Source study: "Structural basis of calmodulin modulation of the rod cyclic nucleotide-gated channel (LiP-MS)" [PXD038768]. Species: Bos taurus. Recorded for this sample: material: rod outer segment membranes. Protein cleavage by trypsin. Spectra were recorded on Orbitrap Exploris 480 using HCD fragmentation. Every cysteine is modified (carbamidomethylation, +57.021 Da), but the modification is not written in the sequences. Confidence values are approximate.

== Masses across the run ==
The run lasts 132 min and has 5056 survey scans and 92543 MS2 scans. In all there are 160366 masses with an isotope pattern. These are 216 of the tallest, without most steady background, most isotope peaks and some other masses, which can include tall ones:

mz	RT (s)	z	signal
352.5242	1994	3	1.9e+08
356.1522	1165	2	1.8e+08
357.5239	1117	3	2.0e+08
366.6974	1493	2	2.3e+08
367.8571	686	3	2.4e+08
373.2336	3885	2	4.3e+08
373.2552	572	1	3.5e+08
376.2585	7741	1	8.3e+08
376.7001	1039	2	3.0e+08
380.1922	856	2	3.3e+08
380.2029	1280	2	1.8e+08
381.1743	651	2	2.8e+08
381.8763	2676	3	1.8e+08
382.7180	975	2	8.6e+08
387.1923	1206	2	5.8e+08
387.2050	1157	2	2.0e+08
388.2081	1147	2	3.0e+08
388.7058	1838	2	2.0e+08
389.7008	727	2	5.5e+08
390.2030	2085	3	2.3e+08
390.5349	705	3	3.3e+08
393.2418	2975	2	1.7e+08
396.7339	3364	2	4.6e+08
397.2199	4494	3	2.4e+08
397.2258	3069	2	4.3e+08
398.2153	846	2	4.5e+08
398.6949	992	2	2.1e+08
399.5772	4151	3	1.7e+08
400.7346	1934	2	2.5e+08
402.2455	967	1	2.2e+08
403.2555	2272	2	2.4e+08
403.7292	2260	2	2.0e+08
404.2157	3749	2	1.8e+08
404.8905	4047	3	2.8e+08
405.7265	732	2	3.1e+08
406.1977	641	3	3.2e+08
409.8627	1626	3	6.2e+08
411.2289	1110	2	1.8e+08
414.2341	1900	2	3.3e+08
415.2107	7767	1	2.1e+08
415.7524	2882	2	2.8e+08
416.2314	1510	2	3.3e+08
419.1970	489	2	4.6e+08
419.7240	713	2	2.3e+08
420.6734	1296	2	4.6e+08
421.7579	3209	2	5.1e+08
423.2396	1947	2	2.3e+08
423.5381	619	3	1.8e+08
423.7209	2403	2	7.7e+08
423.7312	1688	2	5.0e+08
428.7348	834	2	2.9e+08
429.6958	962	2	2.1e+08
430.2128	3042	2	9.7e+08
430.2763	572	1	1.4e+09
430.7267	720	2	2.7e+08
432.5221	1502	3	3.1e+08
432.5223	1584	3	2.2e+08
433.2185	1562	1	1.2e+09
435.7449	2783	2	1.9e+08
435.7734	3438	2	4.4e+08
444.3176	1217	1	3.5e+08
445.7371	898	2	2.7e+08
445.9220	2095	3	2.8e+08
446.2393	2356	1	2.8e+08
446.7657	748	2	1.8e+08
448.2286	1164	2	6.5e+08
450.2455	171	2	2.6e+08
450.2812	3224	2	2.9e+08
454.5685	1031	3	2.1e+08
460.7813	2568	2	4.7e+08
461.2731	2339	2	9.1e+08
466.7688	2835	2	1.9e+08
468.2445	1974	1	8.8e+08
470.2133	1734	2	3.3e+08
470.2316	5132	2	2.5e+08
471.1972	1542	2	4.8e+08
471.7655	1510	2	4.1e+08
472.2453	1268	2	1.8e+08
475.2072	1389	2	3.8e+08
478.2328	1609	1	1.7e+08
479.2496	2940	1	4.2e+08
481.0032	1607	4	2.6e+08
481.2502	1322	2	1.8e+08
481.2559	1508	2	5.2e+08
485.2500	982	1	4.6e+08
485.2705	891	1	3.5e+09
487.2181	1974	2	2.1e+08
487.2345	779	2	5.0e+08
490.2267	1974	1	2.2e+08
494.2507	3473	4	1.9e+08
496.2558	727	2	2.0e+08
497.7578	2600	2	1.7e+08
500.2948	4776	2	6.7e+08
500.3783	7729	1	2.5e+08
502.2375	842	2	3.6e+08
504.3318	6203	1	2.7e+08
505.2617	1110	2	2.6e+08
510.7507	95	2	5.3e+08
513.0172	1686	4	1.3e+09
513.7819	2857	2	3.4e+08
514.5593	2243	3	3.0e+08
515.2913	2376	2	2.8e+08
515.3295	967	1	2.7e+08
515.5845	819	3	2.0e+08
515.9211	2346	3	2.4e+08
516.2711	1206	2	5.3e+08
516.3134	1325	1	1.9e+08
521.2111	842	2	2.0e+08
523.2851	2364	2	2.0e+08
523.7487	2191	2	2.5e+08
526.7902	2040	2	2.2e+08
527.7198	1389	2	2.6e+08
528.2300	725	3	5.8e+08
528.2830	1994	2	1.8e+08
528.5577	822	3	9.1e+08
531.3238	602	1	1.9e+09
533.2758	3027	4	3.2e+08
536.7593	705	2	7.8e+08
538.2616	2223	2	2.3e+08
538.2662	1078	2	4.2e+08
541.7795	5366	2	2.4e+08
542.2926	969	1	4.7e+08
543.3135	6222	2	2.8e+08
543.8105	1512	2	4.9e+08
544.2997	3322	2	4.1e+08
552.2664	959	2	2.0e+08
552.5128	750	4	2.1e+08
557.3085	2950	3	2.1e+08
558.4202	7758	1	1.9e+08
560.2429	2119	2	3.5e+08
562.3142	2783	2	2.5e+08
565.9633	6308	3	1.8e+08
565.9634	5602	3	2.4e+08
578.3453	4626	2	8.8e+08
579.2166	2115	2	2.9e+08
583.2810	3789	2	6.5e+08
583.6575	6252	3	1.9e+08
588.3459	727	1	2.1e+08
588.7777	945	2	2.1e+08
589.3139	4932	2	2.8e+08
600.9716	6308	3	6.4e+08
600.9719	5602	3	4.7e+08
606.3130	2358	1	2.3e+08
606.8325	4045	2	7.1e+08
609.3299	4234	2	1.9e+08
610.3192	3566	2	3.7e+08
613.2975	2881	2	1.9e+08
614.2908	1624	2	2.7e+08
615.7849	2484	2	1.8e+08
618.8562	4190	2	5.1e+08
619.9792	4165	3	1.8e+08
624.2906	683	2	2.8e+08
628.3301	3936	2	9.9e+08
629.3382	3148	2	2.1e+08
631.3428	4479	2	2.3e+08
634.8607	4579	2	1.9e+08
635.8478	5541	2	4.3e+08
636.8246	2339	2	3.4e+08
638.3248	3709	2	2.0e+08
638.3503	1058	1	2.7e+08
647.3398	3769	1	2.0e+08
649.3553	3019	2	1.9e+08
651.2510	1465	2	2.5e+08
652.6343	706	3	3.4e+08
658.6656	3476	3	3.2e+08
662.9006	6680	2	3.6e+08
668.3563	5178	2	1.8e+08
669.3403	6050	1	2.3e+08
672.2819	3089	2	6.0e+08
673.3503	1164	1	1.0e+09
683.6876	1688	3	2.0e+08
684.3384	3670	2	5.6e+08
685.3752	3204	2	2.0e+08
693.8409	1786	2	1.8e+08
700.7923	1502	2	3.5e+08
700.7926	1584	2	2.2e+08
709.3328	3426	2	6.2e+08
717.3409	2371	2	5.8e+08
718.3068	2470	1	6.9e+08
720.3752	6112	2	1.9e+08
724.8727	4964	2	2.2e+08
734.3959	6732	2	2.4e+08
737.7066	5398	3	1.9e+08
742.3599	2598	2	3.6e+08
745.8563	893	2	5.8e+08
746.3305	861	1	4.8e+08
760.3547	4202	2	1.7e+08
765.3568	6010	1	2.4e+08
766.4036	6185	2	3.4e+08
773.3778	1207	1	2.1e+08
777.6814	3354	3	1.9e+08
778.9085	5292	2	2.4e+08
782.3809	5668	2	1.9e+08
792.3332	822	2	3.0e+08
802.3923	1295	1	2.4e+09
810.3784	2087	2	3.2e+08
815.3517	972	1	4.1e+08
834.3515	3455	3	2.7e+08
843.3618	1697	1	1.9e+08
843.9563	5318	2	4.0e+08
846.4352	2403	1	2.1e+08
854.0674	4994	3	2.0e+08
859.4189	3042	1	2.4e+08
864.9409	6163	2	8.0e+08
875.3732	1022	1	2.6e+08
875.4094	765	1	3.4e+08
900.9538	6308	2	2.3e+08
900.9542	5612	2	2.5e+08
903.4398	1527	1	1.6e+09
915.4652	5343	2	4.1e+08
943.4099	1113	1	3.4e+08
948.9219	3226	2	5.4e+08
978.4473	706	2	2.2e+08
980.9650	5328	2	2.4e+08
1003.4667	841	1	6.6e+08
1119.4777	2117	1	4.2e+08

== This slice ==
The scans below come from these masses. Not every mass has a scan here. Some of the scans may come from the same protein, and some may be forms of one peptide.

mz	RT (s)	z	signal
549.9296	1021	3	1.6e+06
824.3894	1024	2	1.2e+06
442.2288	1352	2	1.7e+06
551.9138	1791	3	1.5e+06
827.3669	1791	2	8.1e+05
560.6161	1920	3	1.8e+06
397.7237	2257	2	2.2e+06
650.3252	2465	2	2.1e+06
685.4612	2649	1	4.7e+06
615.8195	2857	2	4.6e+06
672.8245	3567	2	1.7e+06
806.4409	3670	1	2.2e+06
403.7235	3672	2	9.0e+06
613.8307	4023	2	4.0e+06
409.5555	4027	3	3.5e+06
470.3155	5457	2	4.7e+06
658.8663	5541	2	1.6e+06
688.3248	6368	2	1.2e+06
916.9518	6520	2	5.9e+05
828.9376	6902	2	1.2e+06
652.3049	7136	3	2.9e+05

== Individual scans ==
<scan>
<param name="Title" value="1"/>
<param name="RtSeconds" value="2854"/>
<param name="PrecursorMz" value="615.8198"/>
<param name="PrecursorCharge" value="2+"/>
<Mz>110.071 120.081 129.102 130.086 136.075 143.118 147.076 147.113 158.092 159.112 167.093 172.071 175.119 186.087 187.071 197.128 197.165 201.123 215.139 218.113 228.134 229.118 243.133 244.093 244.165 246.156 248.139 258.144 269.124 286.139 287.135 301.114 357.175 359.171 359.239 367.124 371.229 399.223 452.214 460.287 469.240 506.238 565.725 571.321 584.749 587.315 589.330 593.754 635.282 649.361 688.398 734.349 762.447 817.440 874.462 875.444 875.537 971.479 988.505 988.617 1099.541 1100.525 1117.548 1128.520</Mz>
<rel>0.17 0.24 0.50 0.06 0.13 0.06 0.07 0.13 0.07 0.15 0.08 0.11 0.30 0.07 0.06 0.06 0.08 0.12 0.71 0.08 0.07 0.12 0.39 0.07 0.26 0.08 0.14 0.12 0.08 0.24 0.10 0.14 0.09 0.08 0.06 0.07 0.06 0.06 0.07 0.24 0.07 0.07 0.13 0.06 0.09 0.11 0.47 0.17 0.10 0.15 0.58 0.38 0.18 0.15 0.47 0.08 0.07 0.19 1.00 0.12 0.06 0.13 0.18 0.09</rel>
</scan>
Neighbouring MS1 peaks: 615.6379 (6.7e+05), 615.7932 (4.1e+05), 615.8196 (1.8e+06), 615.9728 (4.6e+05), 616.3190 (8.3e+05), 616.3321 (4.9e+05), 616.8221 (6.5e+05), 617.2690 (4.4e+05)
Candidate: LENGEVETIAR [0.99]
From: Adipocyte plasma membrane-associated protein (APMAP, Q3T0E5)
Interpreted peaks:
y1-NH3	158.092
internal NG	172.071
y1	175.119
internal GE	187.071
internal EV-CO	201.123
a2	215.139
internal EV	229.118
b2	243.133
internal EN	244.093
y2	246.156
internal GEV	286.139
internal ENG	301.114
b3	357.175
y3	359.239
y4	460.287
y5-H2O	571.321
y5	589.330
y6	688.398
y7	817.440
y8	874.462
y9-NH3	971.479
y9	988.505
y10-H2O	1099.541
y10-NH3	1100.525
y10	1117.548

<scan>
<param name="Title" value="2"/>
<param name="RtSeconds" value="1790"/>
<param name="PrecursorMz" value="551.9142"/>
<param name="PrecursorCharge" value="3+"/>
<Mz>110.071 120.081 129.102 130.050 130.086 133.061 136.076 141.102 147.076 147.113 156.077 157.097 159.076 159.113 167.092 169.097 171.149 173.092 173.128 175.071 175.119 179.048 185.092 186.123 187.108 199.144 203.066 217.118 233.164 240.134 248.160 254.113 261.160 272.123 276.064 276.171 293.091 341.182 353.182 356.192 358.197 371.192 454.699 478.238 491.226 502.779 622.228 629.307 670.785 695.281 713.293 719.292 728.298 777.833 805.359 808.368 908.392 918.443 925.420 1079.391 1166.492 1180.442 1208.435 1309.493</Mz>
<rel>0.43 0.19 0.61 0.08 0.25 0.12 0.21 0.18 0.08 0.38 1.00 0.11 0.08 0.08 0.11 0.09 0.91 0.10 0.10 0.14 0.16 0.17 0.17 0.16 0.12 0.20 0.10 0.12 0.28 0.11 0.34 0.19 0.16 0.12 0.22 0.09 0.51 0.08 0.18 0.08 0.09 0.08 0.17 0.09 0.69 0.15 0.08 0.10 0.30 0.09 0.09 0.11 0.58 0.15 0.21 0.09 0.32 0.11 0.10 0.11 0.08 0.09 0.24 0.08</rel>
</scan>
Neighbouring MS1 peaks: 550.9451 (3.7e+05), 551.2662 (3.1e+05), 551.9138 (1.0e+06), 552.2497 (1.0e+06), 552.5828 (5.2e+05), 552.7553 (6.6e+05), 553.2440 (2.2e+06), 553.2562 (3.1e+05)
Candidate: VVDSSDEERMEETK [0.90]
From: ADP ribosylation factor like GTPase 13B (ARL13B, F1MNI8)
Interpreted peaks:
y1-H2O	129.102
y1-NH3	130.086
y1	147.113
a2	171.149
b2	199.144
y2	248.160
y11^2	670.785
b12-NH3^2	695.281
y12-H2O^2	719.292
y12^2	728.298
y13^2	777.833
y9	1166.492

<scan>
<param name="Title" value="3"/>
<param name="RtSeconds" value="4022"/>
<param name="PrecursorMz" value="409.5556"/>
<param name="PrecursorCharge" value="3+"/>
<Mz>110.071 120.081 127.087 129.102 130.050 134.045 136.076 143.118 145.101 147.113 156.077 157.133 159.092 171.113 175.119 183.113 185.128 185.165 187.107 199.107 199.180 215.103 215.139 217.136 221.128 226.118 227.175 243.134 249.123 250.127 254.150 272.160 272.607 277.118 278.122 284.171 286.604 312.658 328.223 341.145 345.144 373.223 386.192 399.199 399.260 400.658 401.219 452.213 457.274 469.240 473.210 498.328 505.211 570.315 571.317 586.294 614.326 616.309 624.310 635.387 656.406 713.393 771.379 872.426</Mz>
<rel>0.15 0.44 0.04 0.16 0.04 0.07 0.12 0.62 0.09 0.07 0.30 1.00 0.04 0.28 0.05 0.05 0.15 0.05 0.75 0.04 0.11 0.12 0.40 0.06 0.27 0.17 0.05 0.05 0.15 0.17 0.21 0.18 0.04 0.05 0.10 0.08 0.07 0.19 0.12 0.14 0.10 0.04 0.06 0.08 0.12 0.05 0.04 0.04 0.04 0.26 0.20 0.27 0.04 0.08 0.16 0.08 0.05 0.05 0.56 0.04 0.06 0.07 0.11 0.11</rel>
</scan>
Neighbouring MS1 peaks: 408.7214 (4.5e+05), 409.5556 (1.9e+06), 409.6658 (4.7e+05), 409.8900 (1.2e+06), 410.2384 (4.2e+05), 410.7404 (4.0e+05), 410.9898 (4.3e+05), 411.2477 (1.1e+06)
Candidate: AIGITFPQDKH [0.99]
From: Trans-1,2-dihydrobenzene-1,2-diol dehydrogenase (DHDH, Q148L6)
Interpreted peaks:
imm. H	110.071
imm. F	120.081
y1	156.077
a2	157.133
b2	185.128
internal GIT-H2O	254.150
internal GIT	272.160
y2	284.171
y5^2	312.658
internal PQD	341.145
y6^2	386.192
y3	399.199
internal PQDK	469.240
y5	624.310
y6	771.379
y7	872.426
Probable second peptide in the scan: RNSDLLLLVDSHKK/4 at m/z 410.24, with y1 147.113, b4 473.210, b5 586.294, y5 614.326, y6 713.393

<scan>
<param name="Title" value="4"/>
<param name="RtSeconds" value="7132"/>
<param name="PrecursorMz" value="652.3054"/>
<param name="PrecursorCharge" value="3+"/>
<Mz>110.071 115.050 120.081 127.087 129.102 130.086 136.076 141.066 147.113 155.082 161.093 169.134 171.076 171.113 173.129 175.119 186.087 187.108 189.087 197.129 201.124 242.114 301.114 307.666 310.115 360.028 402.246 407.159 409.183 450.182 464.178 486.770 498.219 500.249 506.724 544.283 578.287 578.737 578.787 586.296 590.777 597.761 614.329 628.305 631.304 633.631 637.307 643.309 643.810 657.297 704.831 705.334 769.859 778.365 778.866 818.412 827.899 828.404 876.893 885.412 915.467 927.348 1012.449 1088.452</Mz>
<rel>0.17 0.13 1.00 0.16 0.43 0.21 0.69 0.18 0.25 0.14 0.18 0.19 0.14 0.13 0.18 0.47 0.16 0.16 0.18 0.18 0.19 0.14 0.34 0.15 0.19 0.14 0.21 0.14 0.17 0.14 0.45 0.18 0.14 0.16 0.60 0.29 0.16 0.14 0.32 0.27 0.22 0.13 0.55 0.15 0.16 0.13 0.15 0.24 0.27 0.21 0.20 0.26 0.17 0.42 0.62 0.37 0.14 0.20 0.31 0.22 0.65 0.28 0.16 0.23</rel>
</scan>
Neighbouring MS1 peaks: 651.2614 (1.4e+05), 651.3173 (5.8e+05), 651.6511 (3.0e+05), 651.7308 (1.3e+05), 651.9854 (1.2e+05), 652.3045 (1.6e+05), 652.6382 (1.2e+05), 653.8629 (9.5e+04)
Candidate: GGADVFVENLPGFPDNIR and a calcium ion in place of two protons (+37.947 Da), position not fixed by the fragments [0.90]
From: Adipocyte plasma membrane-associated protein (APMAP, Q3T0E5)
Interpreted peaks:
b2	115.050
imm. F	120.081
y1	175.119
b3	186.087
b4	301.114
y5^2	307.666
y3	402.246
y4-NH3	500.249
y5	614.329
b7-H2O	628.305
y12^2	704.831
y12^2 iso1	705.334
y13^2	778.365
y13^2 iso1	778.866
y7	818.412
y14^2	827.899
y14^2 iso1	828.404
y15-NH3^2	876.893
y15^2	885.412
y8	915.467
b9	927.348

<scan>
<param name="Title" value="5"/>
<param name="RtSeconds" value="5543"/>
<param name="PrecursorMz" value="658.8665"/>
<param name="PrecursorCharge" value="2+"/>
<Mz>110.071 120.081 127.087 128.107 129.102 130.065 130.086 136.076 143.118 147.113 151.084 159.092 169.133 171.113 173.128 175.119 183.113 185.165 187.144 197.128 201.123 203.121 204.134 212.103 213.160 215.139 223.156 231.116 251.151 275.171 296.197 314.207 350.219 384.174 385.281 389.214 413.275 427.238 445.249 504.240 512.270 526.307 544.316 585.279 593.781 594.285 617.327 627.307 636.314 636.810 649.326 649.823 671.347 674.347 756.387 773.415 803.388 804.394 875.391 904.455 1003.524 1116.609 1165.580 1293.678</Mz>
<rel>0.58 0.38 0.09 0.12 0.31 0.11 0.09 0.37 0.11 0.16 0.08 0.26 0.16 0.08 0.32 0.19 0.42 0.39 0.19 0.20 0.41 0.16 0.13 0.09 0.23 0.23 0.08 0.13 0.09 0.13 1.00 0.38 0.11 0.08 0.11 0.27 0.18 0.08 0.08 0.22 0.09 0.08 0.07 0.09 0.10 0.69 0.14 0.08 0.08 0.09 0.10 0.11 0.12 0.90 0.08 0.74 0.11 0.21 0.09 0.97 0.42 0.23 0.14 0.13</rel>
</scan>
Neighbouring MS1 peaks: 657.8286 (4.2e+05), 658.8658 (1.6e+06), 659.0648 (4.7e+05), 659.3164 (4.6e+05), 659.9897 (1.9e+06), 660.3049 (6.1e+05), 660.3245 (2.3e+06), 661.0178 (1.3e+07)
Candidate: VTLVMVGLDNAGK [0.99]
From: ADP ribosylation factor like GTPase 13B (ARL13B, F1MNI8)
Interpreted peaks:
y1-H2O	129.102
y1-NH3	130.086
internal GL-CO	143.118
y1	147.113
internal GL	171.113
a2	173.128
b2-H2O	183.113
internal LV-CO	185.165
internal TL-CO	187.144
internal TL-H2O	197.128
b2	201.123
internal VM-CO	203.121
y2	204.134
internal LV	213.160
internal TL	215.139
internal VM	231.116
y3	275.171
b3-H2O	296.197
b3	314.207
a4	385.281
y4	389.214
b4	413.275
internal TLVM	445.249
y5	504.240
b5-H2O	526.307
b5	544.316
y6	617.327
y7	674.347
y8-NH3	756.387
y8	773.415
y9	904.455
y10	1003.524
y11	1116.609

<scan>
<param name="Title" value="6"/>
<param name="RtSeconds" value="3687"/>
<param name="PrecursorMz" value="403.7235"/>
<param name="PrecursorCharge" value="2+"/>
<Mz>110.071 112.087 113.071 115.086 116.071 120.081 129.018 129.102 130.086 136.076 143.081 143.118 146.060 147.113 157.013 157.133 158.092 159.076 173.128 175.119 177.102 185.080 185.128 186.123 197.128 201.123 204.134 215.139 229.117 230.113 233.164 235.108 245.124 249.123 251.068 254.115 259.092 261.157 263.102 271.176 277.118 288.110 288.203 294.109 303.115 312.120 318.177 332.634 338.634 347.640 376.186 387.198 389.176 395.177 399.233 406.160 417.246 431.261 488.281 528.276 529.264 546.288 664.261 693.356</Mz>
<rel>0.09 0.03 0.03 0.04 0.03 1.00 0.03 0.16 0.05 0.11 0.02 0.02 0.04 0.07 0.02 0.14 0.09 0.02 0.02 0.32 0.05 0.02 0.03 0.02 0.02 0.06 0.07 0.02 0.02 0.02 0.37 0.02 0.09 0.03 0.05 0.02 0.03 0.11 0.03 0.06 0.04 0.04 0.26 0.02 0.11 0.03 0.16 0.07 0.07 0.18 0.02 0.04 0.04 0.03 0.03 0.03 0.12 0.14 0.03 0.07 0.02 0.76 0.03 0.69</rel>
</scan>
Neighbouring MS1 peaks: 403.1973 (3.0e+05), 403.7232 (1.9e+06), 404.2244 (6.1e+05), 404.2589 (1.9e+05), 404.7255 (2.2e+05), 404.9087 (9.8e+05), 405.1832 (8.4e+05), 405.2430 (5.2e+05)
Candidate: IFDLGGGK [0.99]
From: ADP ribosylation factor like GTPase 13B (ARL13B, F1MNI8)
Interpreted peaks:
imm. F	120.081
y1-H2O	129.102
y1-NH3	130.086
y1	147.113
y2-H2O	186.123
internal DL-CO	201.123
y2	204.134
internal DL	229.117
a2	233.164
internal FD-CO	235.108
b2	261.157
internal FD	263.102
y4	318.177
b3	376.186
y5	431.261
b5-H2O	528.276
y6-NH3	529.264
b5	546.288
y7	693.356

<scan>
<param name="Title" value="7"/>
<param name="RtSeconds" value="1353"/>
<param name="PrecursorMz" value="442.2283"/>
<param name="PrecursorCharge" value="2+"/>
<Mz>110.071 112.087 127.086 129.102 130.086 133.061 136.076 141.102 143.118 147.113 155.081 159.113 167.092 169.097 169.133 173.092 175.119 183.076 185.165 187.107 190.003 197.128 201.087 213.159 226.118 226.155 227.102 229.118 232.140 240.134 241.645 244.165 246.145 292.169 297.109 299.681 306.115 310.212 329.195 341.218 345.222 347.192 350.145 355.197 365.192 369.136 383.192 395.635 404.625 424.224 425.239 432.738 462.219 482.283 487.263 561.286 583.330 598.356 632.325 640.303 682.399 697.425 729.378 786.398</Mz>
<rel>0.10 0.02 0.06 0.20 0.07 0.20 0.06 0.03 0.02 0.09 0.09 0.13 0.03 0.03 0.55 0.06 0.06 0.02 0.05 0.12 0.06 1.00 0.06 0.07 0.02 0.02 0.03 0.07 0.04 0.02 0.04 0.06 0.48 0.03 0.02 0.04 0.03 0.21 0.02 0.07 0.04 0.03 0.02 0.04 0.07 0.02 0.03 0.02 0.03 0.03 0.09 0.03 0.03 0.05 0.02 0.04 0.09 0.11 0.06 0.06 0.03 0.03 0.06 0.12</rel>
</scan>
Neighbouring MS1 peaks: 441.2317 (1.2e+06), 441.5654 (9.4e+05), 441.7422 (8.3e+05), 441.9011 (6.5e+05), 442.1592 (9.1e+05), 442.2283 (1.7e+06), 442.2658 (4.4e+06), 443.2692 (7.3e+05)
Candidate: PGPAVDAEK [0.90]
From: Stearoyl-CoA desaturase 5 (SCD5, Q2KIA4)
Interpreted peaks:
a2	127.086
y1-H2O	129.102
y1-NH3	130.086
y1	147.113
b2	155.081
y3	347.192
y7^2	365.192
y4	462.219
y5	561.286
y6	632.325
y7	729.378
y8	786.398

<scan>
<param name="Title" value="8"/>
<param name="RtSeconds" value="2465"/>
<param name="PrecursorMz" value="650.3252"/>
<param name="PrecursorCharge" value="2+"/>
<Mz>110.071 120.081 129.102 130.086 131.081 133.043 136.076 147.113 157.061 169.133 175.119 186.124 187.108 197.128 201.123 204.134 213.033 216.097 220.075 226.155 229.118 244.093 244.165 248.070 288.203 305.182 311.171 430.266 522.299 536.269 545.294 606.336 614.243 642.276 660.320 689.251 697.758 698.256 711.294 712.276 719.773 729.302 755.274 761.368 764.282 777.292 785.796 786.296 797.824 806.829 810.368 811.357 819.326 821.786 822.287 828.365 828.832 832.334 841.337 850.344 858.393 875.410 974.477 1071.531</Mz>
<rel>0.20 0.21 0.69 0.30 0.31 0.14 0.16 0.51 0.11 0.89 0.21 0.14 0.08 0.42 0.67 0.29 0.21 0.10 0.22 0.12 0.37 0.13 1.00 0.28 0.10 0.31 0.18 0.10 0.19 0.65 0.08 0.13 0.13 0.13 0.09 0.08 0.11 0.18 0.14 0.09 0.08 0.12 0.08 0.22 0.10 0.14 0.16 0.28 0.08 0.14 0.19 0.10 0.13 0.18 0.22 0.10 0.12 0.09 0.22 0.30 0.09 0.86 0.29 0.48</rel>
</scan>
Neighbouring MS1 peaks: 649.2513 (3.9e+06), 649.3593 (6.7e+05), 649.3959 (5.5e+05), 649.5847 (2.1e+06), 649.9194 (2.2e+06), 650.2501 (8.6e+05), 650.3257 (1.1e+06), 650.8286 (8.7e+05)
Candidate: VEPVNTDDSVPK [0.99]
From: ADP ribosylation factor like GTPase 13B (ARL13B, F1MNI8)
Interpreted peaks:
y1-H2O	129.102
y1-NH3	130.086
y1	147.113
a2	201.123
y2-H2O	226.155
b2	229.118
y2	244.165
internal PVN	311.171
y4	430.266
y10^2	536.269
y5	545.294
internal PVNTDD	642.276
y6	660.320
y7	761.368
y8	875.410
y9	974.477
y10	1071.531

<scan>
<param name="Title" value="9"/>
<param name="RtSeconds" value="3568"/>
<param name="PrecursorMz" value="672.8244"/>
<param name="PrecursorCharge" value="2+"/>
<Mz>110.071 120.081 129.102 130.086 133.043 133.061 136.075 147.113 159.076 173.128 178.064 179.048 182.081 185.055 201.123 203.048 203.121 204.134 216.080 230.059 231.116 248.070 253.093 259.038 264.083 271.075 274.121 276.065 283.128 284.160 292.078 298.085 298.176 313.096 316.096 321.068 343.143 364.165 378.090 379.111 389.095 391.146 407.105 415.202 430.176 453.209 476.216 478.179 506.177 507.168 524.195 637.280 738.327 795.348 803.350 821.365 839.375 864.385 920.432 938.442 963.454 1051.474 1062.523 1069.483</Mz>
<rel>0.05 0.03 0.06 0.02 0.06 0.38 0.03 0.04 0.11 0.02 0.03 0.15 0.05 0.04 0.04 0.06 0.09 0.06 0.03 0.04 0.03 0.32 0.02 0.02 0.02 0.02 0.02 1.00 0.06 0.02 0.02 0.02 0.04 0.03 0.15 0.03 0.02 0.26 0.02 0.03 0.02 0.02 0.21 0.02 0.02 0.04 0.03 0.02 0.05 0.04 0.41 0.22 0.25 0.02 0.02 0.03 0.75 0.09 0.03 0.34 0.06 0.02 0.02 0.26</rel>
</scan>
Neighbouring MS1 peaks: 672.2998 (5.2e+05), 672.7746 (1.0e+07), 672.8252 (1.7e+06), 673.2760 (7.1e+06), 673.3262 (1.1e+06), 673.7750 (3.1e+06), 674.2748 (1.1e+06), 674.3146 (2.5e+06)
Candidate: SLHDPEGQVVTY [0.80]
From: Adipocyte plasma membrane-associated protein (APMAP, Q3T0E5), if the peptide is right
Interpreted peaks:
imm. H	110.071
imm. Y	136.075
a2	173.128
y1	182.081
b2	201.123
y2	283.128
b4	453.209
b8	864.385
b9	963.454
b10	1062.523

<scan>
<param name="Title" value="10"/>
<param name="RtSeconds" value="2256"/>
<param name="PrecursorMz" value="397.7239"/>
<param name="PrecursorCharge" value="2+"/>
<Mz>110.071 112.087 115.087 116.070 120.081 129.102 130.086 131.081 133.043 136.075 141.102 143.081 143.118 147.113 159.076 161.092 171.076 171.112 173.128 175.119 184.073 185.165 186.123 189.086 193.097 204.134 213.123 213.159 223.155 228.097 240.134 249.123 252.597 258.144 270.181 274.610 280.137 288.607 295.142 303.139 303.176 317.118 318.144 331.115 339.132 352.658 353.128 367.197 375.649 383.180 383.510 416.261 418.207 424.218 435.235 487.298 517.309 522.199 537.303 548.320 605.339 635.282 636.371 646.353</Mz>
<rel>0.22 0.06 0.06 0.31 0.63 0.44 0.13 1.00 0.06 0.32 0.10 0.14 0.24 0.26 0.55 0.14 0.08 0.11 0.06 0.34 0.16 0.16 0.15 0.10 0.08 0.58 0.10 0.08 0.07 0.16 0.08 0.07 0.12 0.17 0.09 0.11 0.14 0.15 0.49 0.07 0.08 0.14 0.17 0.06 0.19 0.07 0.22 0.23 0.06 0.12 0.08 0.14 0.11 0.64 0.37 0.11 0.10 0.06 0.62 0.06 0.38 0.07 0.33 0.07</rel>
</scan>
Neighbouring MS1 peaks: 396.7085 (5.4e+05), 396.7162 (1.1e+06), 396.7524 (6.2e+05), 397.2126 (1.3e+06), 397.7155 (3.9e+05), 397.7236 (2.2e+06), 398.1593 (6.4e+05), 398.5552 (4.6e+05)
Candidate: SAVLGYGK [0.99]
From: ADP ribosylation factor like GTPase 13B (ARL13B, F1MNI8)
Interpreted peaks:
y1-H2O	129.102
y1-NH3	130.086
a2	131.081
imm. Y	136.075
y1	147.113
b2	159.076
y2-H2O	186.123
y2	204.134
b3-H2O	240.134
b3	258.144
internal VLG	270.181
y3	367.197
y4	424.218
y5	537.303
y6	636.371

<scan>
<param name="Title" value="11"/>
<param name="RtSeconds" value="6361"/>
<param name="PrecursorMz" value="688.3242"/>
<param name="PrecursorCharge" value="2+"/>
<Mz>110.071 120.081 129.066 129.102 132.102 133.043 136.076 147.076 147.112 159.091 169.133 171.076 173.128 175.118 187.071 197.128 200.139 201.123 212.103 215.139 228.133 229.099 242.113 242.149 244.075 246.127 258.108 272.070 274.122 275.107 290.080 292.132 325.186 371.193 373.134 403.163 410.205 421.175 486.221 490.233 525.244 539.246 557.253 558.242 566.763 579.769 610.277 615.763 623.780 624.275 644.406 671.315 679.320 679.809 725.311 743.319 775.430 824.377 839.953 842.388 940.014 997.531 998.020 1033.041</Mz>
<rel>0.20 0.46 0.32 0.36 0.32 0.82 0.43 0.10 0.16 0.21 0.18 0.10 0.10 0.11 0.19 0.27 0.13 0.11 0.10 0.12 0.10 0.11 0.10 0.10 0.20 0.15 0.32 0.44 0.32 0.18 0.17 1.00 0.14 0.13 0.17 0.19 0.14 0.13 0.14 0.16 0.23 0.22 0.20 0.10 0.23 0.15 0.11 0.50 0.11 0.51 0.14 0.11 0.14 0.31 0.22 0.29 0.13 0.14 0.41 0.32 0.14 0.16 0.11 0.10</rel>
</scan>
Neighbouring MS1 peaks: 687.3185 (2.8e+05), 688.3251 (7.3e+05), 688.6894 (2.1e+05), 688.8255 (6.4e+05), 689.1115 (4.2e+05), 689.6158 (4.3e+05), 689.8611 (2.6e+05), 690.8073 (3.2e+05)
Candidate: EGALGEADVIECL [0.99]
From: ADP ribosylation factor like GTPase 13B (ARL13B, F1MNI8)
Interpreted peaks:
y1	132.102
imm. C(cam)	133.043
b2	187.071
internal GAL	242.149
b3	258.108
y2-H2O	274.122
y2	292.132
b4	371.193
internal GEAD	373.134
y3-H2O	403.163
b5-H2O	410.205
y3	421.175
b6-H2O	539.246
b6	557.253
b7-H2O	610.277
precursor-H2O^2	679.320
precursor-NH3^2	679.809
b8-H2O	725.311
b8	743.319
b9-H2O	824.377
b9	842.388

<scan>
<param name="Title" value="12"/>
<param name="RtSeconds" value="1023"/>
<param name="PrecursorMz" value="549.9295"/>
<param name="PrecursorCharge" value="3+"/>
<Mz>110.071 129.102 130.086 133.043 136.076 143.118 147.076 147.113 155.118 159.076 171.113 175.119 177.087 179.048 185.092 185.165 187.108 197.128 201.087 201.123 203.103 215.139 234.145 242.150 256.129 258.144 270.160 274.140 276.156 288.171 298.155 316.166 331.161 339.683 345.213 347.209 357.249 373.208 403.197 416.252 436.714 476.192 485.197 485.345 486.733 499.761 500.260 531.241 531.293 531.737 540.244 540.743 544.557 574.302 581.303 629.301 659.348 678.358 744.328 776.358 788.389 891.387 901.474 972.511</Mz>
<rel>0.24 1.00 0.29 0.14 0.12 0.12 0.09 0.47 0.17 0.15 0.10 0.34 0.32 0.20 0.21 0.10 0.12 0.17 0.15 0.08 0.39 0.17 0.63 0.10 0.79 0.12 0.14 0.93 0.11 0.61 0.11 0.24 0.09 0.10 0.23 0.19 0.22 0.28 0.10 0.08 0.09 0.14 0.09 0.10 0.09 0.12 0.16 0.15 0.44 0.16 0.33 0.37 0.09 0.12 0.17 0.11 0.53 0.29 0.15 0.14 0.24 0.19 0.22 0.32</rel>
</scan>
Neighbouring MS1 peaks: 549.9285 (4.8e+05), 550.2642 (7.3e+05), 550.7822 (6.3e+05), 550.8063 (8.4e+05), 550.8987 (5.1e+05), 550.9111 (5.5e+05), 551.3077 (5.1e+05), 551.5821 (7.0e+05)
Candidate: KRQNTEDSDGCPLK [0.90]
From: ADP ribosylation factor like GTPase 13B (ARL13B, F1MNI8)
Interpreted peaks:
y1-H2O	129.102
y1-NH3	130.086
imm. C(cam)	133.043
y1	147.113
y3	357.249
b7^2	436.714
y5	574.302
y7	776.358
y8	891.387

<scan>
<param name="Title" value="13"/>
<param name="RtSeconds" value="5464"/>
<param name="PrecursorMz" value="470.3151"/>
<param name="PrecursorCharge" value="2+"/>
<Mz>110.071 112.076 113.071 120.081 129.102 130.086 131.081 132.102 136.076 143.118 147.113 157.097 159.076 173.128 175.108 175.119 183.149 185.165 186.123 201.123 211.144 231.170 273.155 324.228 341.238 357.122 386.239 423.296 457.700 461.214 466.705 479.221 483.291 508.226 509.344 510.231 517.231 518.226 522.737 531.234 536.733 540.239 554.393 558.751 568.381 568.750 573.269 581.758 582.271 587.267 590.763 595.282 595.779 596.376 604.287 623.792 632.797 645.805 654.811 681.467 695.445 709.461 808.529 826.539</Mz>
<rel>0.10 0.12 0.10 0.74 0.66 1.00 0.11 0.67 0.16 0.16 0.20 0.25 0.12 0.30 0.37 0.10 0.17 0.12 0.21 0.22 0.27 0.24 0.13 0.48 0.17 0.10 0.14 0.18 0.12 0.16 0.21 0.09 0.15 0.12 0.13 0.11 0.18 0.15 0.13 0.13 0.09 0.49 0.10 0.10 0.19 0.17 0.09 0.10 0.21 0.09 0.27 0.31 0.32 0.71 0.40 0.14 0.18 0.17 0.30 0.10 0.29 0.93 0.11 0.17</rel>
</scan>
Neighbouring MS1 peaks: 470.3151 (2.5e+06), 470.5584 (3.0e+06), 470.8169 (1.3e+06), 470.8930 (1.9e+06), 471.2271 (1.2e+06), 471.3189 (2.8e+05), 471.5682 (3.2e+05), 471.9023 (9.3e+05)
Candidate: ISGKPILVL [0.99]
From: ADP ribosylation factor like GTPase 13B (ARL13B, F1MNI8)
Interpreted peaks:
y1	132.102
a2	173.128
b2	201.123
y2	231.170
internal SGK	273.155
internal PIL	324.228
b4	386.239
internal PILV	423.296
b5	483.291
y5	554.393
a6	568.381
b6	596.376
a7	681.467
b7	709.461
b8	808.529
y8	826.539

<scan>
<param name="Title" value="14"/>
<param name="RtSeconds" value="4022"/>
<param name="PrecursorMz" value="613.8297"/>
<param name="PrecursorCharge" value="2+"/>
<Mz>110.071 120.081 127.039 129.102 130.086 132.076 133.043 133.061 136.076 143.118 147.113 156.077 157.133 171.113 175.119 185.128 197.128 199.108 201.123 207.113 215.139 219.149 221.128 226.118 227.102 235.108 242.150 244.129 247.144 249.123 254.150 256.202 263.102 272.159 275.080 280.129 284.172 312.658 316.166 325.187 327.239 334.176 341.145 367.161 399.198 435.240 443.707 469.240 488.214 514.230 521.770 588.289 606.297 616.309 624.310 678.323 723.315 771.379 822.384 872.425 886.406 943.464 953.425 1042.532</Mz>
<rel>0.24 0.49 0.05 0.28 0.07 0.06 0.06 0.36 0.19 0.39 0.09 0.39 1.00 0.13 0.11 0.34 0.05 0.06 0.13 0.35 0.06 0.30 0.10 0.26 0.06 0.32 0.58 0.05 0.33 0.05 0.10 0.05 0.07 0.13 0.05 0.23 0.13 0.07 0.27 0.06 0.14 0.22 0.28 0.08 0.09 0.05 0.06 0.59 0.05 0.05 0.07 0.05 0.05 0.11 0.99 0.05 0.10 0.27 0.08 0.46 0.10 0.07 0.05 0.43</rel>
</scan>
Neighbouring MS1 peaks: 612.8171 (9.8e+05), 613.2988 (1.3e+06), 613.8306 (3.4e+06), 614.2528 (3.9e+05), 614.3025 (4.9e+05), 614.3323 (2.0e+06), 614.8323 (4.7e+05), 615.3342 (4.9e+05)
Same neutral mass as scan 3, in a different charge state and at about the same time. The peaks in common include scan 3's b2, y1, y2, y3, y5, y5^2, y6 and y7.
Candidate: AIGITFPQDKH [0.99]
From: Trans-1,2-dihydrobenzene-1,2-diol dehydrogenase (DHDH, Q148L6)
Interpreted peaks:
imm. H	110.071
imm. F	120.081
internal IG-CO	143.118
y1	156.077
a2	157.133
internal IG	171.113
b2	185.128
internal IT-H2O	197.128
internal IT	215.139
internal TF-CO	221.128
internal PQ	226.118
b3	242.150
internal DK	244.129
internal TF	249.123
internal GIT-H2O	254.150
internal GIT	272.159
y2	284.172
y5^2	312.658
internal PQD	341.145
y3	399.198
internal PQDK	469.240
internal FPQD	488.214
y9^2	521.770
y5-H2O	606.297
y5	624.310
y6	771.379
y7	872.425
y9	1042.532

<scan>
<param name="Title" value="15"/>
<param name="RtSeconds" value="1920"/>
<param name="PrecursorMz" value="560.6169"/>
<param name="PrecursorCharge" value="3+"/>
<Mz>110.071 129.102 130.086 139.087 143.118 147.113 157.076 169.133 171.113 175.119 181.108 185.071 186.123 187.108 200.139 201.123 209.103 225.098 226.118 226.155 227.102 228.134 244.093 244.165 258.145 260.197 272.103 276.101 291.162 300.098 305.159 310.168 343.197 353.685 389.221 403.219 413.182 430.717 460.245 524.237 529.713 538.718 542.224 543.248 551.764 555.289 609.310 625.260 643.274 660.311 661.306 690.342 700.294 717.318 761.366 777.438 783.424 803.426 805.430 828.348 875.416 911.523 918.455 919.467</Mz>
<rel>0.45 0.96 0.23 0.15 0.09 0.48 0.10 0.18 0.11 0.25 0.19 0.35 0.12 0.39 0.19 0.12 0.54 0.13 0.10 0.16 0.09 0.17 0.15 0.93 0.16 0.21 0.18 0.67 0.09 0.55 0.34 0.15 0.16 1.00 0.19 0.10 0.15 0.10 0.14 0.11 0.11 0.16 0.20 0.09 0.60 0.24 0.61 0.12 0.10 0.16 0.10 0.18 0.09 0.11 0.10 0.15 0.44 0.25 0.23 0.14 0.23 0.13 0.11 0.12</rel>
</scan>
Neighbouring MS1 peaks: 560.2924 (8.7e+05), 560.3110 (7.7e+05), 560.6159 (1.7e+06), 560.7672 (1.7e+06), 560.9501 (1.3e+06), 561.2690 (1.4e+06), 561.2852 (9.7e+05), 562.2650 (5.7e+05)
Relative to scan 8, the neutral mass is about 380.19 Da heavier. Shared peaks include scan 8's y1, y2, y7 and y8. Shifted by that mass: scan 8's b2 to 609.310 (b5 here).
Candidate: SHRVEPVNTDDSVPK [0.99]
From: ADP ribosylation factor like GTPase 13B (ARL13B, F1MNI8)
Interpreted peaks:
imm. H	110.071
y1-H2O	129.102
y1-NH3	130.086
y1	147.113
b2	225.098
y2-H2O	226.155
y2	244.165
b5^2	305.159
b6^2	353.685
b7^2	403.219
b8^2	460.245
b5	609.310
y7	761.366
a7	777.438
b7	805.430
y8	875.416
b8	919.467

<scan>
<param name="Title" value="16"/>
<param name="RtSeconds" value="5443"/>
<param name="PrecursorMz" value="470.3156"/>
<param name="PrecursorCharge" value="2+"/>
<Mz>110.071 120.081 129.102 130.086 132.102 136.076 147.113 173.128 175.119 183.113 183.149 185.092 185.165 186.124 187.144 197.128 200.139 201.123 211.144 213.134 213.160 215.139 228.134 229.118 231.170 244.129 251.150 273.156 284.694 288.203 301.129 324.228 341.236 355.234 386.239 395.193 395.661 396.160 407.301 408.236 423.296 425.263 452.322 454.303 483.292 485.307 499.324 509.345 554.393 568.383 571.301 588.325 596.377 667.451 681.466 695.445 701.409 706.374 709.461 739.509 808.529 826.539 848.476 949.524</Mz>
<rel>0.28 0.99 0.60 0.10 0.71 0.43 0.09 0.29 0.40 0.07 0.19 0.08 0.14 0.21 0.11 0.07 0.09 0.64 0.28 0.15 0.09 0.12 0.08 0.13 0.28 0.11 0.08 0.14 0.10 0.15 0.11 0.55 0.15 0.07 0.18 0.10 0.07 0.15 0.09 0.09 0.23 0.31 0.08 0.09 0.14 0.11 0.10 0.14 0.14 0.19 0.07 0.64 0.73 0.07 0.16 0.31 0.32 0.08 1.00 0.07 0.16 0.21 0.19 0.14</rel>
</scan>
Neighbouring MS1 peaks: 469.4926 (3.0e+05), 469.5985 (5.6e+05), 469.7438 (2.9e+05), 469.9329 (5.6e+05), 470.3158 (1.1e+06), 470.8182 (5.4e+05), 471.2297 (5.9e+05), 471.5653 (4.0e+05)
The same precursor as scan 13 and at about the same time. The peaks in common include that scan's b5, b6, b7, b8, y1, y2, y5 and y8.
Candidate: ISGKPILVL [0.99]
From: ADP ribosylation factor like GTPase 13B (ARL13B, F1MNI8)
Interpreted peaks:
y1	132.102
a2	173.128
b2-H2O	183.113
b2	201.123
y2-H2O	213.160
y2	231.170
internal SGK	273.156
internal PIL	324.228
b7^2	355.234
b4	386.239
internal PILV	423.296
internal KPIL	452.322
b5	483.292
y5	554.393
a6	568.383
b6	596.377
a7	681.466
b7	709.461
y7	739.509
b8	808.529
y8	826.539

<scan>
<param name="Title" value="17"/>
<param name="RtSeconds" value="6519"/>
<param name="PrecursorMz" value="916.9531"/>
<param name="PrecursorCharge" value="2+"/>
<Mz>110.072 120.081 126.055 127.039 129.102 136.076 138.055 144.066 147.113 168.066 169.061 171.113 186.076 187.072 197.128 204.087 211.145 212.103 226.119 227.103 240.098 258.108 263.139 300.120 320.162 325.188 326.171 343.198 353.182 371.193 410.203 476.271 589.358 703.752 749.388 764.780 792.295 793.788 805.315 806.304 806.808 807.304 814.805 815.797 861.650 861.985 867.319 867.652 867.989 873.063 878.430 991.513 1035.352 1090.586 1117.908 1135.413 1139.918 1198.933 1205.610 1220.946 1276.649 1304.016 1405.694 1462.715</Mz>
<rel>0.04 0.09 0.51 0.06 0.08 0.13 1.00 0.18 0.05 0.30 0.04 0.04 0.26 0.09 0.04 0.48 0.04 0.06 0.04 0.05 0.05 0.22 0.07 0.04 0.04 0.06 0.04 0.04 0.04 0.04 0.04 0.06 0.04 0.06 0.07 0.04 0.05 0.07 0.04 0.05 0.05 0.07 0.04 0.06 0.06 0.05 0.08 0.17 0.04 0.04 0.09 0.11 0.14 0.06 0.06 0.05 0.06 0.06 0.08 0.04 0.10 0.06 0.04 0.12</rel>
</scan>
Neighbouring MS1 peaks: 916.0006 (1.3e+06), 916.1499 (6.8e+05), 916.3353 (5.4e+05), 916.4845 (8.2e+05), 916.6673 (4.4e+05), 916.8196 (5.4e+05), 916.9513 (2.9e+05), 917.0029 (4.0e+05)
Against scan 11, this peptide measures about 457.26 Da heavier. Recurring here: scan 11's b2, b3 and b4. Shifted by that mass: scan 11's y1 to 589.358 (y5 here), y2 to 749.388 (y6 here), y3 to 878.430 (y7 here).
Candidate: EGALGEADVIECLSLEK [0.99]
From: ADP ribosylation factor like GTPase 13B (ARL13B, F1MNI8)
Interpreted peaks:
y1-H2O	129.102
y1	147.113
b2-H2O	169.061
b2	187.072
b3-H2O	240.098
b3	258.108
a4	343.198
b4-H2O	353.182
b4	371.193
b5-H2O	410.203
y4	476.271
y5	589.358
y6	749.388
y7	878.430
y8	991.513
y9	1090.586
y10	1205.610
y11	1276.649
y12	1405.694
y13	1462.715

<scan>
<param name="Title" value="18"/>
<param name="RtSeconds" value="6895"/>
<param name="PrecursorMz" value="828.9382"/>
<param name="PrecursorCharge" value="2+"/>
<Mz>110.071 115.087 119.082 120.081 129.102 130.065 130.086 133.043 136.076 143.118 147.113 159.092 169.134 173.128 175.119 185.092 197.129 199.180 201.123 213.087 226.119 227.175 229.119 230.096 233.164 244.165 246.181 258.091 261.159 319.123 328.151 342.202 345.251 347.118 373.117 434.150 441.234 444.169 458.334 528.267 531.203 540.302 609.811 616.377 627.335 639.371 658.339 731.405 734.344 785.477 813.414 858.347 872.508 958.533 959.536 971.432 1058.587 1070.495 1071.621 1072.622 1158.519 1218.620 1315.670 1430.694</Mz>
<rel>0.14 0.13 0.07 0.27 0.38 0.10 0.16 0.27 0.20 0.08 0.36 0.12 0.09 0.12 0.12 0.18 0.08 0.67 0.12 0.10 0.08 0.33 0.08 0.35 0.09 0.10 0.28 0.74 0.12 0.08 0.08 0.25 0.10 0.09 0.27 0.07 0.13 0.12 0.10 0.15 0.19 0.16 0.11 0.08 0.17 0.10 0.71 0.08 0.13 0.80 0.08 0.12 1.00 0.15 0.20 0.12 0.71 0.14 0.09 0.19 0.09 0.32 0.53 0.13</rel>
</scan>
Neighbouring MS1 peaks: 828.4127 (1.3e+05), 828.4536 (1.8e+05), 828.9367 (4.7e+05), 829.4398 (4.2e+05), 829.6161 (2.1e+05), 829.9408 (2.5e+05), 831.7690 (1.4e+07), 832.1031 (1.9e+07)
Candidate: LLDPCWSPTELVVK [0.99]
From: Trans-1,2-dihydrobenzene-1,2-diol dehydrogenase (DHDH, Q148L6)
Interpreted peaks:
y1-H2O	129.102
y1-NH3	130.086
imm. C(cam)	133.043
y1	147.113
imm. W	159.092
internal SP	185.092
a2	199.180
internal LD-CO	201.123
internal DP	213.087
b2	227.175
internal LD	229.119
internal PC-CO	230.096
y2	246.181
internal PC	258.091
internal CW-CO	319.123
internal PTE	328.151
b3	342.202
y3	345.251
internal CW	347.118
internal DPC	373.117
internal CWS	434.150
internal PTEL	441.234
internal PCW	444.169
y4	458.334
internal PCWS	531.203
internal PTELV	540.302
y10^2	609.811
internal PTELVV	639.371
y11^2	658.339
y7	785.477
y8	872.508
y9	1058.587
b9	1070.495
y10	1218.620
y11	1315.670
y12	1430.694

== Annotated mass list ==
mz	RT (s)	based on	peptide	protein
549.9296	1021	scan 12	KRQNTEDSDGCPLK	ARL13B
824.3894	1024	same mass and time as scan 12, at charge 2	KRQNTEDSDGCPLK	ARL13B
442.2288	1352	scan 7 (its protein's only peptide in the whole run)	PGPAVDAEK	SCD5 (rests on one peptide)
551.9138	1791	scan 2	VVDSSDEERMEETK	ARL13B
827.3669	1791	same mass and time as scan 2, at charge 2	VVDSSDEERMEETK	ARL13B
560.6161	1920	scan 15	SHRVEPVNTDDSVPK	ARL13B
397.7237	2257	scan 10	SAVLGYGK	ARL13B
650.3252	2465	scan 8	VEPVNTDDSVPK	ARL13B
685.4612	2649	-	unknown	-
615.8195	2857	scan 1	LENGEVETIAR	APMAP
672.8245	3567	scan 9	SLHDPEGQVVTY (uncertain)	APMAP, if the peptide is right
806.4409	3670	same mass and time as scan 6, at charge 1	IFDLGGGK	ARL13B
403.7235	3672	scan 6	IFDLGGGK	ARL13B
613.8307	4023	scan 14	AIGITFPQDKH	DHDH
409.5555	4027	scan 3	AIGITFPQDKH	DHDH
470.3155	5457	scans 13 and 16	ISGKPILVL	ARL13B
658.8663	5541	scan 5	VTLVMVGLDNAGK	ARL13B
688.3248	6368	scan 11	EGALGEADVIECL	ARL13B
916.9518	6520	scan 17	EGALGEADVIECLSLEK	ARL13B
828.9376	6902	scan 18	LLDPCWSPTELVVK	DHDH
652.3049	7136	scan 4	GGADVFVENLPGFPDNIR with a calcium ion in place of two protons (+37.947 Da) (unlocalised)	APMAP

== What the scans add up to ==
- Scans 1 and 4: 2 peptides of Adipocyte plasma membrane-associated protein (APMAP, Q3T0E5). These scans cover residues 123-133 and 291-308 of its 412 residues. Scan 9 may belong here too.
- Scans 2, 5, 6, 8, 10, 11, 12, 13, 15, 16 and 17: 10 peptides of ADP ribosylation factor like GTPase 13B (ARL13B, F1MNI8). These scans cover residues 22-34, 69-76, 95-108, 120-128, 135-151, 166-173, 278-291 and 357-371 of its 444 residues.
- Scans 3, 14 and 18: 2 peptides of Trans-1,2-dihydrobenzene-1,2-diol dehydrogenase (DHDH, Q148L6). These scans cover residues 249-262 and 325-335 of its 335 residues.